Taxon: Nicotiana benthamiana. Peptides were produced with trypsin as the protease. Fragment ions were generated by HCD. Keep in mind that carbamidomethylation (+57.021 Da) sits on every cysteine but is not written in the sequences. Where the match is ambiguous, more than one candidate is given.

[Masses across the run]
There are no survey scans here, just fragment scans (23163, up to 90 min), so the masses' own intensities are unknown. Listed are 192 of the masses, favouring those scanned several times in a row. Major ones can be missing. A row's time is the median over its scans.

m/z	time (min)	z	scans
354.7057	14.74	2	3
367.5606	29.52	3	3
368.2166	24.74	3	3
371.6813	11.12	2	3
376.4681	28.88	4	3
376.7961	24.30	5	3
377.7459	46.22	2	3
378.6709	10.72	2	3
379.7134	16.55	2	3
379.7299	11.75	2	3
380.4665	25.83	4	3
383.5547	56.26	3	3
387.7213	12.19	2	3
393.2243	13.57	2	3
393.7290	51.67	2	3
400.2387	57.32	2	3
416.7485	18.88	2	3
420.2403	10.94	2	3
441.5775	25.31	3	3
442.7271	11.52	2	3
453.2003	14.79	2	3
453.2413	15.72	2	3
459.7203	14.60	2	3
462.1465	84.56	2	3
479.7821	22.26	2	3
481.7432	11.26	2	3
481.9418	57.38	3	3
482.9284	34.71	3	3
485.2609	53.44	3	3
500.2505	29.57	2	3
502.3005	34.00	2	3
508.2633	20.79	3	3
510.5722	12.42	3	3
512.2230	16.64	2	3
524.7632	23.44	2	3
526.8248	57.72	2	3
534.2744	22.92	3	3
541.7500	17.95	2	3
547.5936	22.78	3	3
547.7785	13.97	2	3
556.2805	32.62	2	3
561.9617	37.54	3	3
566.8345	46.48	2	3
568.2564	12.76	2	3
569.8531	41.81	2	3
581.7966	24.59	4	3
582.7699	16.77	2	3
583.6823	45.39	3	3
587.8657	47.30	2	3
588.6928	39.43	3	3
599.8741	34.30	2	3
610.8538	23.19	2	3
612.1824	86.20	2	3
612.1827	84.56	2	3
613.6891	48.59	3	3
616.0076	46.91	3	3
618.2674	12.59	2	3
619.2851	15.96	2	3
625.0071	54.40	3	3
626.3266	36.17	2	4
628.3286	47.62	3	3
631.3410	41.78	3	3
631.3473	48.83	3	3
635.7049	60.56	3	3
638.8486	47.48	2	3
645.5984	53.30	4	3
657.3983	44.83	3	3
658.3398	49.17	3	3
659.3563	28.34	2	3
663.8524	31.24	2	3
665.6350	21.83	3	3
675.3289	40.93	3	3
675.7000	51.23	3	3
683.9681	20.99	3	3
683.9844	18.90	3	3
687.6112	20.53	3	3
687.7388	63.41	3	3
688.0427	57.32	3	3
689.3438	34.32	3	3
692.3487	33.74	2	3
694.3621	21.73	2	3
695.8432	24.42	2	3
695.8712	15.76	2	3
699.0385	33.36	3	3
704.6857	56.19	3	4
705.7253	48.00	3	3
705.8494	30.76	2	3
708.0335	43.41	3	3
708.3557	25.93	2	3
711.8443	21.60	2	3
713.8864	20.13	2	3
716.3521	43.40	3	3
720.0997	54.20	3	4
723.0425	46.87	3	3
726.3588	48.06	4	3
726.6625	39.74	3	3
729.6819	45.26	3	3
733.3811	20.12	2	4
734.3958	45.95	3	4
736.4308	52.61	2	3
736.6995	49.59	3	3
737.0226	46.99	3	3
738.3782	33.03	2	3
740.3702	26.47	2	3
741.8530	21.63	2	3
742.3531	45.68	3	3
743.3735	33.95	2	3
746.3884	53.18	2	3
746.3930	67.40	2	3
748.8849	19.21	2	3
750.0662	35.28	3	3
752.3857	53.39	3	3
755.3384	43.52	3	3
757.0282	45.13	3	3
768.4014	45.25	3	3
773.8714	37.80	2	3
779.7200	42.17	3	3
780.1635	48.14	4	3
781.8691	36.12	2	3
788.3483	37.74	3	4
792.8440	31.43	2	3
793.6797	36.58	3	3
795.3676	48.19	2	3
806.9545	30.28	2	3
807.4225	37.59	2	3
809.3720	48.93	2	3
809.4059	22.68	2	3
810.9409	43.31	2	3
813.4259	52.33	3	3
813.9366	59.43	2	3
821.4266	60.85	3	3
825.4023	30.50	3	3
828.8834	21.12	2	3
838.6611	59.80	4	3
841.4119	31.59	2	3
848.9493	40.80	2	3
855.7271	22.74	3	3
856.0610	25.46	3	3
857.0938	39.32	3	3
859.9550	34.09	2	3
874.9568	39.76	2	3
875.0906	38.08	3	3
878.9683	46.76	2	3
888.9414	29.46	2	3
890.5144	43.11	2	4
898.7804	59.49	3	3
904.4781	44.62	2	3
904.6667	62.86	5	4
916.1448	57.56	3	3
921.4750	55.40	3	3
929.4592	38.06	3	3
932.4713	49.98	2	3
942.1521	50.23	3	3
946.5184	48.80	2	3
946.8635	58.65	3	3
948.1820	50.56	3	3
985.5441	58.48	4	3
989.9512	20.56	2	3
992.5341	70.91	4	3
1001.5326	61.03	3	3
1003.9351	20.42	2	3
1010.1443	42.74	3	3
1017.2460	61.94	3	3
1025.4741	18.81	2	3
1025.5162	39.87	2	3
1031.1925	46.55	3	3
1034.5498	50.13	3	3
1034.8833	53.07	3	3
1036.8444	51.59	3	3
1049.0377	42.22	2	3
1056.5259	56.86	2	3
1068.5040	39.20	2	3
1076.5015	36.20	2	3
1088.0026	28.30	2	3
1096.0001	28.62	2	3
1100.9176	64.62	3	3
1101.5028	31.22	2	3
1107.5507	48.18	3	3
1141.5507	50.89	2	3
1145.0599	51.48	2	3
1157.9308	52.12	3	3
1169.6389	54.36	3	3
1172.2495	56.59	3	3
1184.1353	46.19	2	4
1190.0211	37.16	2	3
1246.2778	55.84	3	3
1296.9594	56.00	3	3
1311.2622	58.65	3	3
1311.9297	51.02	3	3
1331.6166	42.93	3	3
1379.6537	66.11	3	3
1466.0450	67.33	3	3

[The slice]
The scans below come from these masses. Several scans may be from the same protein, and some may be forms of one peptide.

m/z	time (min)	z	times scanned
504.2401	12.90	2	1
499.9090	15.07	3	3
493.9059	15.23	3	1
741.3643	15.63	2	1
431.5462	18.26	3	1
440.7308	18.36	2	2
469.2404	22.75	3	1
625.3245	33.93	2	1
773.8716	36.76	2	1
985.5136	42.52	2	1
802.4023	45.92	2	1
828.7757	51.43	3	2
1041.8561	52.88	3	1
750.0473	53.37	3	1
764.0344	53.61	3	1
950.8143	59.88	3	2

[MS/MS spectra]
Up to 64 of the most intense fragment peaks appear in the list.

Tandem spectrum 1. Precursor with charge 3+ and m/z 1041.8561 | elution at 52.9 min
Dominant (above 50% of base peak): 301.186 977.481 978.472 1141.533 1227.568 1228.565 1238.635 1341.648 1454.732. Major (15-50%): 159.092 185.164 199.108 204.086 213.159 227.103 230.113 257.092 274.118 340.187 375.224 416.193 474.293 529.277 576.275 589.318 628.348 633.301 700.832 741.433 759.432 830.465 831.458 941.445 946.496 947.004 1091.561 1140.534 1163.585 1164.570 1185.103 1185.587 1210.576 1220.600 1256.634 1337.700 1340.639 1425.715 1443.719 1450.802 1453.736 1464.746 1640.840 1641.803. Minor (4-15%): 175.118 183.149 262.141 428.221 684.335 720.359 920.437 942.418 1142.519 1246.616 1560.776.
Peak labels:
* 159.092 = imm W
* 262.141 = y2
* 274.118 = b2
* 340.187 = PEL internal
* 375.224 = y3
* 474.293 = y4
* 589.318 = y5
* 684.335 = b6
* 759.432 = y7
* 830.465 = y8
* 946.496 = y16-H2O²⁺
* 947.004 = y16-NH3²⁺
* 1091.561 = y10
* 1185.103 = y20²⁺
* 1220.600 = y21²⁺
* 1238.635 = y11
* 1337.700 = y12
* 1425.715 = y25²⁺
* 1450.802 = y13
Likeliest peptide: WSPELAAACEVW[+15.9949]KEIVFNFAAVDVLDK
Reliability: 70%

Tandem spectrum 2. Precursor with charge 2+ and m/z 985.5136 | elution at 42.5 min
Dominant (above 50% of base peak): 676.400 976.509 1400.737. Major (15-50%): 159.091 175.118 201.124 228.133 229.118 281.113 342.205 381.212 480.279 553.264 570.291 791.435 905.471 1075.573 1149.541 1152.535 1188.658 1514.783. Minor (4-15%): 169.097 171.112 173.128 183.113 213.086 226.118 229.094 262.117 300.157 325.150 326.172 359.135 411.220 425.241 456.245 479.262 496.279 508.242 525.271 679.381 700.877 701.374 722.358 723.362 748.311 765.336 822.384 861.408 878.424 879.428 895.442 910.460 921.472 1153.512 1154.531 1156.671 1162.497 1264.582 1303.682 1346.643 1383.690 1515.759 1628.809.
Peak labels:
* 171.112 = VA internal
* 201.124 = a2
* 213.086 = PD internal
* 228.133 = LN internal
* 229.094 = NN internal
* 229.118 = b2
* 326.172 = PDL internal
* 342.205 = b3
* 381.212 = y3
* 411.220 = DPVV internal
* 425.241 = PDLV internal
* 456.245 = b4
* 480.279 = y4
* 496.279 = PDLVA internal
* 553.264 = b5-NH3
* 570.291 = b5
* 676.400 = y6
* 700.877 = y13²⁺
* 701.374 = y13²⁺ isotope
* 765.336 = b7-NH3
* 791.435 = y7
* 878.424 = b8-NH3
* 879.428 = b8-NH3 isotope
* 895.442 = b8
* 905.471 = y8
* 976.509 = y9
* 1075.573 = y10
* 1188.658 = y11
* 1303.682 = y12
* 1400.737 = y13
* 1514.783 = y14
* 1628.809 = y15
Likeliest peptide: DLLNNPDLVANDPVVSFK
Reliability: 99%

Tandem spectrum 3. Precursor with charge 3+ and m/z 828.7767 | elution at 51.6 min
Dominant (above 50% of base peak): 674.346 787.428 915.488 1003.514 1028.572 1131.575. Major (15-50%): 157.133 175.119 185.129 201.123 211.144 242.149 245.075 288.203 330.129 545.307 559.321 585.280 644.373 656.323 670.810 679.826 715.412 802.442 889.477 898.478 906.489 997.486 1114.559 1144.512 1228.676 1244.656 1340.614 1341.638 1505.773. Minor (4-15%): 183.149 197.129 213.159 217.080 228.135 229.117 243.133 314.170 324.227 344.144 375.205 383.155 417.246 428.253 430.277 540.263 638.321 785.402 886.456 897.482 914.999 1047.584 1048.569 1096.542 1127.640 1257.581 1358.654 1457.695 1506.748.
Peak labels:
* 157.133 = a2
* 175.119 = y1
* 185.129 = b2
* 288.203 = y2
* 314.170 = b3
* 324.227 = PLI internal
* 330.129 = EEA internal
* 375.205 = INF internal
* 417.246 = y3
* 545.307 = y4
* 638.321 = b7-H2O
* 644.373 = y5
* 656.323 = b7
* 715.412 = y6
* 802.442 = y7
* 889.477 = y8
* 906.489 = y16-NH3²⁺
* 914.999 = y16²⁺
* 1003.514 = y9
* 1114.559 = y10-NH3
* 1131.575 = y10
* 1244.656 = y11
* 1505.773 = y13
Likeliest peptide: ALEEAAAPLINFLQNSSAVQELR
Reliability: 99%

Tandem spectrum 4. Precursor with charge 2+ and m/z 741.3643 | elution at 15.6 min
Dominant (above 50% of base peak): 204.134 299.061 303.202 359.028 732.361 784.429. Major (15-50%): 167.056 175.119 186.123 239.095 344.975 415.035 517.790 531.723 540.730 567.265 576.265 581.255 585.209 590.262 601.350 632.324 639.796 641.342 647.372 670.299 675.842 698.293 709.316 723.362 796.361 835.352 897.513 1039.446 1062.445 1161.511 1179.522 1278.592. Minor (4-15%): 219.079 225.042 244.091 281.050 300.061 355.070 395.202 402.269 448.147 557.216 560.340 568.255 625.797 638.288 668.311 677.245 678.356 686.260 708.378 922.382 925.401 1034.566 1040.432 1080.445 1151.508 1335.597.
Peak labels:
* 186.123 = y2-H2O
* 204.134 = y2
* 219.079 = b2
* 303.202 = y3
* 395.202 = IHSG internal
* 402.269 = y4
* 448.147 = b5
* 517.790 = y10²⁺
* 531.723 = b11-H2O²⁺
* 540.730 = b11²⁺
* 557.216 = a6
* 560.340 = y6
* 581.255 = b12-H2O²⁺
* 585.209 = b6
* 590.262 = b12²⁺
* 632.324 = y13²⁺
* 639.796 = b13²⁺
* 647.372 = y7
* 668.311 = b14²⁺
* 670.299 = a7
* 675.842 = y14²⁺
* 698.293 = b7
* 732.361 = p-H2O²⁺
* 784.429 = y8
* 835.352 = b8
* 897.513 = y9
* 922.382 = b9
* 1034.566 = y10
* 1062.445 = b11-H2O
* 1080.445 = b11
* 1161.511 = b12-H2O
* 1179.522 = b12
* 1278.592 = b13
* 1335.597 = b14
Likeliest peptide: MSGGDHIHSGTVVGK
Reliability: 99%

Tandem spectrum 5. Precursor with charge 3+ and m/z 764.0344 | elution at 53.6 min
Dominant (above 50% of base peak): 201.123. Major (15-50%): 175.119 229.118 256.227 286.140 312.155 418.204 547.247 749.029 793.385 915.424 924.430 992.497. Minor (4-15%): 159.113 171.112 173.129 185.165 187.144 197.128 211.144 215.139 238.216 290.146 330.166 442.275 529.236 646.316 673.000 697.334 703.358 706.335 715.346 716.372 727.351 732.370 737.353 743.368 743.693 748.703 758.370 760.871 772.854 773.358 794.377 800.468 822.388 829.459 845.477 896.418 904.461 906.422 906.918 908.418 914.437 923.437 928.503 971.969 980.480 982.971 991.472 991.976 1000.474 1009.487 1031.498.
Peak labels:
* 171.112 = LG internal
* 175.119 = y1
* 187.144 = IT-CO internal
* 197.128 = IT-H2O internal
* 201.123 = a2
* 215.139 = IT internal
* 229.118 = b2
* 290.146 = y2
* 312.155 = b3-H2O
* 330.166 = b3
* 418.204 = y3
* 529.236 = y4-H2O
* 547.247 = y4
* 646.316 = y5
* 706.335 = y11-H2O²⁺
* 772.854 = y12²⁺
* 773.358 = y12²⁺ isotope
* 793.385 = y6
* 822.388 = y13²⁺
* 908.418 = y7
* 915.424 = y15-H2O²⁺
* 924.430 = y15²⁺
* 971.969 = y16-H2O²⁺
* 991.976 = b17-H2O²⁺
* 1031.498 = y17²⁺
Likeliest peptide: DITLGFVDLLRDDFVEQDR + an aluminium ion in place of three protons (+23.958 Da) (site open)
Reliability: 90%

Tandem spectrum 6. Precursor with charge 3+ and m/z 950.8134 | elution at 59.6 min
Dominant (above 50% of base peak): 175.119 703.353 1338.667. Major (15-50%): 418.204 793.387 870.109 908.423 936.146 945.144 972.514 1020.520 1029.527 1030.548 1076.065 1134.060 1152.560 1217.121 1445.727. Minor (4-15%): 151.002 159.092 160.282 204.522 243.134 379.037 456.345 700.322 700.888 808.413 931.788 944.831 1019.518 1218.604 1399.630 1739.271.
Against scan 5, the neutral mass is about 560.34 Da heavier. Shared peaks include that scan's y1, y3 and y6.
Peak labels:
* 175.119 = y1
* 243.134 = b2
* 418.204 = y3
* 700.322 = b6
* 703.353 = y11²⁺
* 793.387 = y6
* 870.109 = y22³⁺
* 945.144 = p-NH3³⁺
* 1019.518 = y17²⁺
* 1020.520 = b18-H2O²⁺
* 1029.527 = b18²⁺
* 1076.065 = y18²⁺
* 1217.121 = b21²⁺
* 1338.667 = b23²⁺
* 1445.727 = b13
Likeliest peptide: LEGERDITLGFVDLLRDDFVEQDR
Reliability: 90%

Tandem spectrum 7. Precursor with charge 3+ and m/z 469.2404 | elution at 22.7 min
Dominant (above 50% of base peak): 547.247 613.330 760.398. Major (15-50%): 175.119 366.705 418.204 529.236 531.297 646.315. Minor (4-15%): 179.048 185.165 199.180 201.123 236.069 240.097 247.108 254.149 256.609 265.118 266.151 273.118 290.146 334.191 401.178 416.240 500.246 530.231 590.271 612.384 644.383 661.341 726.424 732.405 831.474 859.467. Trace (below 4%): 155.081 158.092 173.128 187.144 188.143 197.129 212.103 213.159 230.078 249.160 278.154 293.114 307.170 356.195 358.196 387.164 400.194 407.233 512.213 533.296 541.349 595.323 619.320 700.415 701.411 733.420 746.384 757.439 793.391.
Relative to scan 6, the neutral mass is about 1444.72 Da lighter. Shared peaks include that scan's y1, y3 and y6. Shifted by that mass, divided by the ion's charge: scan 6's b18²⁺ to 307.170 (b5²⁺ here).
Peak labels:
* 158.092 = y1-NH3
* 175.119 = y1
* 199.180 = a2
* 265.118 = y4-H2O²⁺
* 273.118 = y2-NH3
* 290.146 = y2
* 307.170 = b5²⁺
* 387.164 = RDD internal
* 400.194 = y3-H2O
* 401.178 = y3-NH3
* 418.204 = y3
* 500.246 = LRDD internal
* 529.236 = y4-H2O
* 547.247 = y4
* 590.271 = y9²⁺
* 595.323 = b5-H2O
* 613.330 = b5
* 646.315 = y5
* 732.405 = a6
* 760.398 = b6
* 793.391 = y6
* 831.474 = a7
* 859.467 = b7
Likeliest peptide: LLRDDFVEQDR
Reliability: 99%

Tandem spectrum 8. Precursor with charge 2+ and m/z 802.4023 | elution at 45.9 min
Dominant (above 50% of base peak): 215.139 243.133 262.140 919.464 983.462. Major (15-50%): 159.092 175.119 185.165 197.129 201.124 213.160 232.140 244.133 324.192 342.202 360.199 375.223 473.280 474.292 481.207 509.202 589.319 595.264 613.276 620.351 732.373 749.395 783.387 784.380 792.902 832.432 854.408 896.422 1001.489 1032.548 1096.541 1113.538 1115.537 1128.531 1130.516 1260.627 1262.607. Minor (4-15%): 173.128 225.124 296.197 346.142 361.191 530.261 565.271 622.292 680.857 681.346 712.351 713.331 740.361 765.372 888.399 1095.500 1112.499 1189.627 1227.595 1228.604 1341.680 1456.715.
Peak labels:
* 185.165 = IV-CO internal
* 213.160 = IV internal
* 215.139 = a2
* 225.124 = b2-H2O
* 243.133 = b2
* 244.133 = y2-H2O
* 262.140 = y2
* 324.192 = b3-H2O
* 342.202 = b3
* 375.223 = y3
* 474.292 = y4
* 595.264 = y5-H2O
* 613.276 = y5
* 681.346 = y12²⁺
* 712.351 = y6
* 732.373 = b6-H2O
* 765.372 = y7-H2O
* 783.387 = y7
* 854.408 = y8
* 983.462 = y9-H2O
* 1001.489 = y9
* 1112.499 = b10-H2O
* 1115.537 = y10
* 1130.516 = b10
* 1262.607 = y11
* 1456.715 = y13-H2O
Likeliest peptide: EIVFNFAAVDVLDK and an aluminium ion in place of three protons (+23.958 Da), position not fixed by the fragments
Reliability: 90%

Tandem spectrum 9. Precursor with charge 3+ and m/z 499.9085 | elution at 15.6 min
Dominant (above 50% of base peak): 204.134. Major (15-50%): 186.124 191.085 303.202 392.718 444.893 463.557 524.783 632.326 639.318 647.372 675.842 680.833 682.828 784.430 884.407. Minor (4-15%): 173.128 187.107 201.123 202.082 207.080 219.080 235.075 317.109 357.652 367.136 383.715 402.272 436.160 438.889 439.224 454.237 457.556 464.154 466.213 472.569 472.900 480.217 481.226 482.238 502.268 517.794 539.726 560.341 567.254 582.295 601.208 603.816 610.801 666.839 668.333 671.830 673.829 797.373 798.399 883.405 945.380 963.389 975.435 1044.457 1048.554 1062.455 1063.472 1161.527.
Relative to scan 4, this peptide measures about 15.99 Da heavier. The peaks in common include that scan's y3, y4, y6, y7, y8, y10²⁺, y13²⁺ and y14²⁺. Shifted by that mass: that scan's b2 to 235.075, b6 to 601.208.
Peak labels:
* 173.128 = TV-CO internal
* 186.124 = y2-H2O
* 187.107 = y2-NH3
* 201.123 = TV internal
* 202.082 = SGG internal
* 204.134 = y2
* 207.080 = a2
* 235.075 = b2
* 303.202 = y3
* 317.109 = SGGD internal
* 357.652 = b7²⁺
* 367.136 = GGDH internal
* 383.715 = y8-H2O²⁺
* 392.718 = y8²⁺
* 402.272 = y4
* 517.794 = y10²⁺
* 539.726 = b11-H2O²⁺
* 560.341 = y6
* 601.208 = b6
* 603.816 = y12²⁺
* 632.326 = y13²⁺
* 647.372 = y7
* 666.839 = y14-H2O²⁺
* 675.842 = y14²⁺
* 784.430 = y8
Likeliest peptide: M[+15.9949]SGGDHIHSGTVVGK
Reliability: 99%

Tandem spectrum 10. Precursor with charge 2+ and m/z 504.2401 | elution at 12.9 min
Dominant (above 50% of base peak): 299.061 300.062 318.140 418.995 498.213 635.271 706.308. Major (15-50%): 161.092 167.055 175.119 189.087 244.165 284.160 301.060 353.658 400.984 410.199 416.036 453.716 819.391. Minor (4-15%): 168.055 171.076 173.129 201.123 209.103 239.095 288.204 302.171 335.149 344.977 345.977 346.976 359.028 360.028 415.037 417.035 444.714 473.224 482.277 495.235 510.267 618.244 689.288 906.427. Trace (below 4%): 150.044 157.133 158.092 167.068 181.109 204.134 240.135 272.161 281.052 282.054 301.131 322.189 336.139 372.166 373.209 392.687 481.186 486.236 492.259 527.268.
Peak labels:
* 158.092 = y1-NH3
* 161.092 = a2
* 171.076 = b2-H2O
* 173.129 = SL-CO internal
* 175.119 = y1
* 181.109 = AH-CO internal
* 189.087 = b2
* 201.123 = SL internal
* 209.103 = AH internal
* 272.161 = SLA internal
* 284.160 = b3-H2O
* 301.131 = HY internal
* 302.171 = b3
* 318.140 = y4²⁺
* 322.189 = LAH internal
* 335.149 = y2
* 353.658 = y5²⁺
* 372.166 = AHY internal
* 373.209 = b4
* 410.199 = y6²⁺
* 444.714 = y7-H2O²⁺
* 453.716 = y7²⁺
* 481.186 = y3-NH3
* 492.259 = b5-H2O
* 495.235 = p-H2O²⁺
* 498.213 = y3
* 510.267 = b5
* 618.244 = y4-NH3
* 635.271 = y4
* 689.288 = y5-NH3
* 706.308 = y5
* 819.391 = y6
* 906.427 = y7
Likeliest peptide: TSLAHYCR
Reliability: 99%

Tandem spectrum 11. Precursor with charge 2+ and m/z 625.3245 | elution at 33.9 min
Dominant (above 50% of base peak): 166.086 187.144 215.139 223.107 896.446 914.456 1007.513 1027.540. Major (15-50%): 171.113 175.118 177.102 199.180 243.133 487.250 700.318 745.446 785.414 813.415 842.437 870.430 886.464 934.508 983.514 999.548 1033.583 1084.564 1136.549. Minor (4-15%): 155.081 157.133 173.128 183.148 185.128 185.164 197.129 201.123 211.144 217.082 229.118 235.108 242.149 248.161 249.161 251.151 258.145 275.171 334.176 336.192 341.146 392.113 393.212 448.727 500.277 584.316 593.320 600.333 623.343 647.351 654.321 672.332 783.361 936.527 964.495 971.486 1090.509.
Peak labels:
* 166.086 = y1
* 171.113 = LG internal
* 201.123 = DI-CO internal
* 215.139 = a2
* 223.107 = y2
* 229.118 = DI internal
* 243.133 = b2
* 336.192 = y3
* 448.727 = b8-H2O²⁺
* 672.332 = a6
* 700.318 = b6
* 785.414 = a7
* 813.415 = b7
* 886.464 = a8
* 896.446 = b8-H2O
* 914.456 = b8
* 999.548 = a9
* 1007.513 = y9
* 1027.540 = b9
* 1084.564 = b10
* 1136.549 = y10
Likeliest peptide: LEGERDITLGF
Reliability: 99%

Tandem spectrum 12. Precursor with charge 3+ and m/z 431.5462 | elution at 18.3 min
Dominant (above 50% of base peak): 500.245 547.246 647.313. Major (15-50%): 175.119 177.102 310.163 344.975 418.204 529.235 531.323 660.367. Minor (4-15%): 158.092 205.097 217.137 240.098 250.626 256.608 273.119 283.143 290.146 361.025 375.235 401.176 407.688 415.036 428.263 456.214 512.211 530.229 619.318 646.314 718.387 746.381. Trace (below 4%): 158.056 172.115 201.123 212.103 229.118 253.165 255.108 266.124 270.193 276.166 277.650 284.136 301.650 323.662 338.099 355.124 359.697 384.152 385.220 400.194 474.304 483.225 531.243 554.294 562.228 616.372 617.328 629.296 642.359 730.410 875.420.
Against scan 7, this peptide measures about 113.08 Da lighter. Shared peaks include scan 7's y1, y2, y3, y4 and y5. Moved by the same mass, divided by the ion's charge: scan 7's b5 to 500.245 (b4 here), b5²⁺ to 250.626 (b4²⁺ here), b6 to 647.313 (b5 here), b7 to 746.381 (b6 here).
Peak labels:
* 158.092 = y1-NH3
* 175.119 = y1
* 201.123 = VE-CO internal
* 229.118 = VE internal
* 250.626 = b4²⁺
* 253.165 = b2-NH3
* 270.193 = b2
* 273.119 = y2-NH3
* 290.146 = y2
* 323.662 = y5²⁺
* 385.220 = b3
* 400.194 = y3-H2O
* 401.176 = y3-NH3
* 418.204 = y3
* 500.245 = b4
* 529.235 = y4-H2O
* 547.246 = y4
* 619.318 = a5
* 646.314 = y5
* 647.313 = b5
* 718.387 = a6
* 746.381 = b6
* 875.420 = b7
Likeliest peptide: LRDDFVEQDR
Reliability: 99%

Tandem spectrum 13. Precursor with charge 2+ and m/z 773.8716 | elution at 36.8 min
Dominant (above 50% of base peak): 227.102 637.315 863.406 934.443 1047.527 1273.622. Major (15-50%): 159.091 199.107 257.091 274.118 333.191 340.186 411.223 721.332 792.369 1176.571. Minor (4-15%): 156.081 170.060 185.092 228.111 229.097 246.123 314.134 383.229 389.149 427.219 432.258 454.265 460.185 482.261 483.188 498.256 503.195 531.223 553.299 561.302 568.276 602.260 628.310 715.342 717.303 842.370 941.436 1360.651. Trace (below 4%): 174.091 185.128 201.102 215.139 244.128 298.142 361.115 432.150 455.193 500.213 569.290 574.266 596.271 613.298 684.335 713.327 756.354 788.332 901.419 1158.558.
Peak labels:
* 159.091 = imm W
* 185.092 = SP internal
* 185.128 = LA internal
* 199.107 = PE-CO internal
* 227.102 = PE internal
* 246.123 = a2
* 274.118 = b2
* 314.134 = SPE internal
* 333.191 = y2
* 340.186 = PEL internal
* 361.115 = ACE internal
* 389.149 = CEV internal
* 411.223 = PELA internal
* 427.219 = SPEL internal
* 432.258 = y3
* 460.185 = ACEV internal
* 482.261 = PELAA internal
* 500.213 = b4
* 553.299 = PELAAA internal
* 561.302 = y4
* 613.298 = b5
* 628.310 = y11-H2O²⁺
* 637.315 = y11²⁺
* 684.335 = b6
* 721.332 = y5
* 792.369 = y6
* 863.406 = y7
* 934.443 = y8
* 1047.527 = y9
* 1158.558 = y10-H2O
* 1176.571 = y10
* 1273.622 = y11
* 1360.651 = y12
Likeliest peptide: WSPELAAACEVWK
Reliability: 99%

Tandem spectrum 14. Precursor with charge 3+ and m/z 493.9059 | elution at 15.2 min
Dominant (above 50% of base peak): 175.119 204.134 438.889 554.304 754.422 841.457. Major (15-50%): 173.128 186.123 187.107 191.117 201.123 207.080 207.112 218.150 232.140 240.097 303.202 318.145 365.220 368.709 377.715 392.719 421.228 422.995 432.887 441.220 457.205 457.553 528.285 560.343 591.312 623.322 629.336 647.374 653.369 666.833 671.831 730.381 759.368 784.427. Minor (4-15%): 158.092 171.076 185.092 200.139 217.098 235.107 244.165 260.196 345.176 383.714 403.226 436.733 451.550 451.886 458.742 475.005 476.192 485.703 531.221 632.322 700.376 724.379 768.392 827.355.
Relative to scan 9, this peptide measures about 18.01 Da lighter. The peaks in common include scan 9's y2, y3, y6, y7, y8 and y8²⁺. Shifted by that mass, divided by the ion's charge: that scan's y13²⁺ to 623.322, y14²⁺ to 666.833.
Peak labels:
* 171.076 = b2-CH4SO
* 186.123 = y2-H2O
* 187.107 = y2-NH3
* 204.134 = y2
* 207.080 = a2
* 303.202 = y3
* 345.176 = SGTV internal
* 383.714 = y8-H2O²⁺
* 392.719 = y8²⁺
* 560.343 = y6
* 623.322 = y13²⁺
* 647.374 = y7
* 666.833 = y14²⁺
* 784.427 = y8
Likeliest peptide: M[+15.9949]SGGD[-18.0106]HIHSGTVVGK
Reliability: 65%
Alternatives: M[+15.9949]S[-18.0106]GGDHIHSGTVVGK (confidence 15%)
Too few site-determining ions to place the modification firmly.

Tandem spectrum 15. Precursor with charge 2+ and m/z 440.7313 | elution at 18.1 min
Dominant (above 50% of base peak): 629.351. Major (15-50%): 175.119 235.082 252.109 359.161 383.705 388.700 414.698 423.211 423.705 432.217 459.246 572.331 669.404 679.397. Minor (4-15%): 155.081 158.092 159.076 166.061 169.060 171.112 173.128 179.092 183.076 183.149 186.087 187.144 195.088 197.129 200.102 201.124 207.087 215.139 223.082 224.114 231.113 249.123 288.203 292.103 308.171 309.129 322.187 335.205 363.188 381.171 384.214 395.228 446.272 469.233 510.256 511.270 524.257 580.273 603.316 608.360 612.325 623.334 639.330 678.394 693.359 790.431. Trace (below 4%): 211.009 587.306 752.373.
Peak labels:
* 158.092 = y1-NH3
* 171.112 = GI internal
* 175.119 = y1
* 195.088 = HG internal
* 224.114 = a2
* 235.082 = b2-NH3
* 252.109 = b2
* 292.103 = b3-NH3
* 308.171 = HGI internal
* 309.129 = b3
* 322.187 = y2
* 383.705 = y6²⁺
* 432.217 = p-NH3²⁺
* 459.246 = y3
* 572.331 = y4
* 612.325 = y5-NH3
* 629.351 = y5
Likeliest peptide: NHGIHFR
Reliability: 99%

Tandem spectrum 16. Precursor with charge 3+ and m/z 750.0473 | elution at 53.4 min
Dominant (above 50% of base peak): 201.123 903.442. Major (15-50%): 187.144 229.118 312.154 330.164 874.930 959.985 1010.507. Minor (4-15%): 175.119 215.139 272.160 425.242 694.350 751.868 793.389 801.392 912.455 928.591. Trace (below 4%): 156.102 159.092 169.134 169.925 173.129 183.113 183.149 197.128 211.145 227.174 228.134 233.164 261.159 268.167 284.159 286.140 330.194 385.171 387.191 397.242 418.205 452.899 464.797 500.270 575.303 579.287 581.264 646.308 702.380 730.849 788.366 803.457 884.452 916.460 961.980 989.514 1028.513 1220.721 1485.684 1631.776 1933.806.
Peak labels:
* 175.119 = y1
* 187.144 = IT-CO internal
* 197.128 = IT-H2O internal
* 201.123 = a2
* 215.139 = IT internal
* 227.174 = LL internal
* 229.118 = b2
* 272.160 = TLG internal
* 312.154 = b3-H2O
* 330.164 = b3
* 418.205 = y3
* 425.242 = b4-H2O
* 500.270 = b5
* 581.264 = y9²⁺
* 646.308 = y5
* 694.350 = y11²⁺
* 751.868 = y12²⁺
* 793.389 = y6
* 801.392 = y13²⁺
* 874.930 = y14²⁺
* 903.442 = y15²⁺
* 959.985 = y16²⁺
* 1010.507 = y17²⁺
* 1028.513 = b18-H2O²⁺
* 1485.684 = y12-NH3
Likeliest peptide: DITLGFVDLLRD[-18.0106]DFVEQDR
Reliability: 45%
Alternatives: DITLGFVDLLRDD[-18.0106]FVEQDR (confidence 45%)
Too few site-determining ions to place the modification firmly.

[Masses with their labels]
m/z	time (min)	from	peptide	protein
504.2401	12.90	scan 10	TSLAHYCR	rbcL
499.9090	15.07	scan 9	M[+15.9949]SGGDHIHSGTVVGK	rbcL
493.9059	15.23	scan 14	M[+15.9949]SGGD[-18.0106]HIHSGTVVGK (site uncertain)	rbcL
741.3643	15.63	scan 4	MSGGDHIHSGTVVGK	rbcL
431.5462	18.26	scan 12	LRDDFVEQDR	rbcL
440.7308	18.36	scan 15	NHGIHFR	rbcL
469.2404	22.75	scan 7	LLRDDFVEQDR	rbcL
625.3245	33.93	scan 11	LEGERDITLGF	rbcL
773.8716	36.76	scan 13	WSPELAAACEVWK	rbcL
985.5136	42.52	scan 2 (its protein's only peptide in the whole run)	DLLNNPDLVANDPVVSFK	Chn134 (rests on one peptide)
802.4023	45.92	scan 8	EIVFNFAAVDVLDK plus an aluminium ion in place of three protons (+23.958 Da), site not determined	rbcL
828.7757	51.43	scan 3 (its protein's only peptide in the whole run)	ALEEAAAPLINFLQNSSAVQELR	Eukaryotic translation initiation factor 3 subunit E (A0A1U7WZQ2) (rests on one peptide)
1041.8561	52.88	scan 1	WSPELAAACEVW[+15.9949]KEIVFNFAAVDVLDK (uncertain)	rbcL, if the peptide is right
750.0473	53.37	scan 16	DITLGFVDLLRD[-18.0106]DFVEQDR (site uncertain)	rbcL
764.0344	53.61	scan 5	DITLGFVDLLRDDFVEQDR + an aluminium ion in place of three protons (+23.958 Da) (site open)	rbcL
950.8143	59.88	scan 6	LEGERDITLGFVDLLRDDFVEQDR	rbcL

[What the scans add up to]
- Scans 4, 5, 6, 7, 8, 9, 10, 11, 12, 13, 14, 15 and 16: 10 peptides of Ribulose bisphosphate carboxylase large chain (rbcL, Q3C1J4, Nicotiana sylvestris). These scans cover residues 278-285, 306-312, 320-358 and 451-477 of its 477 residues. Scan 1 may belong here too.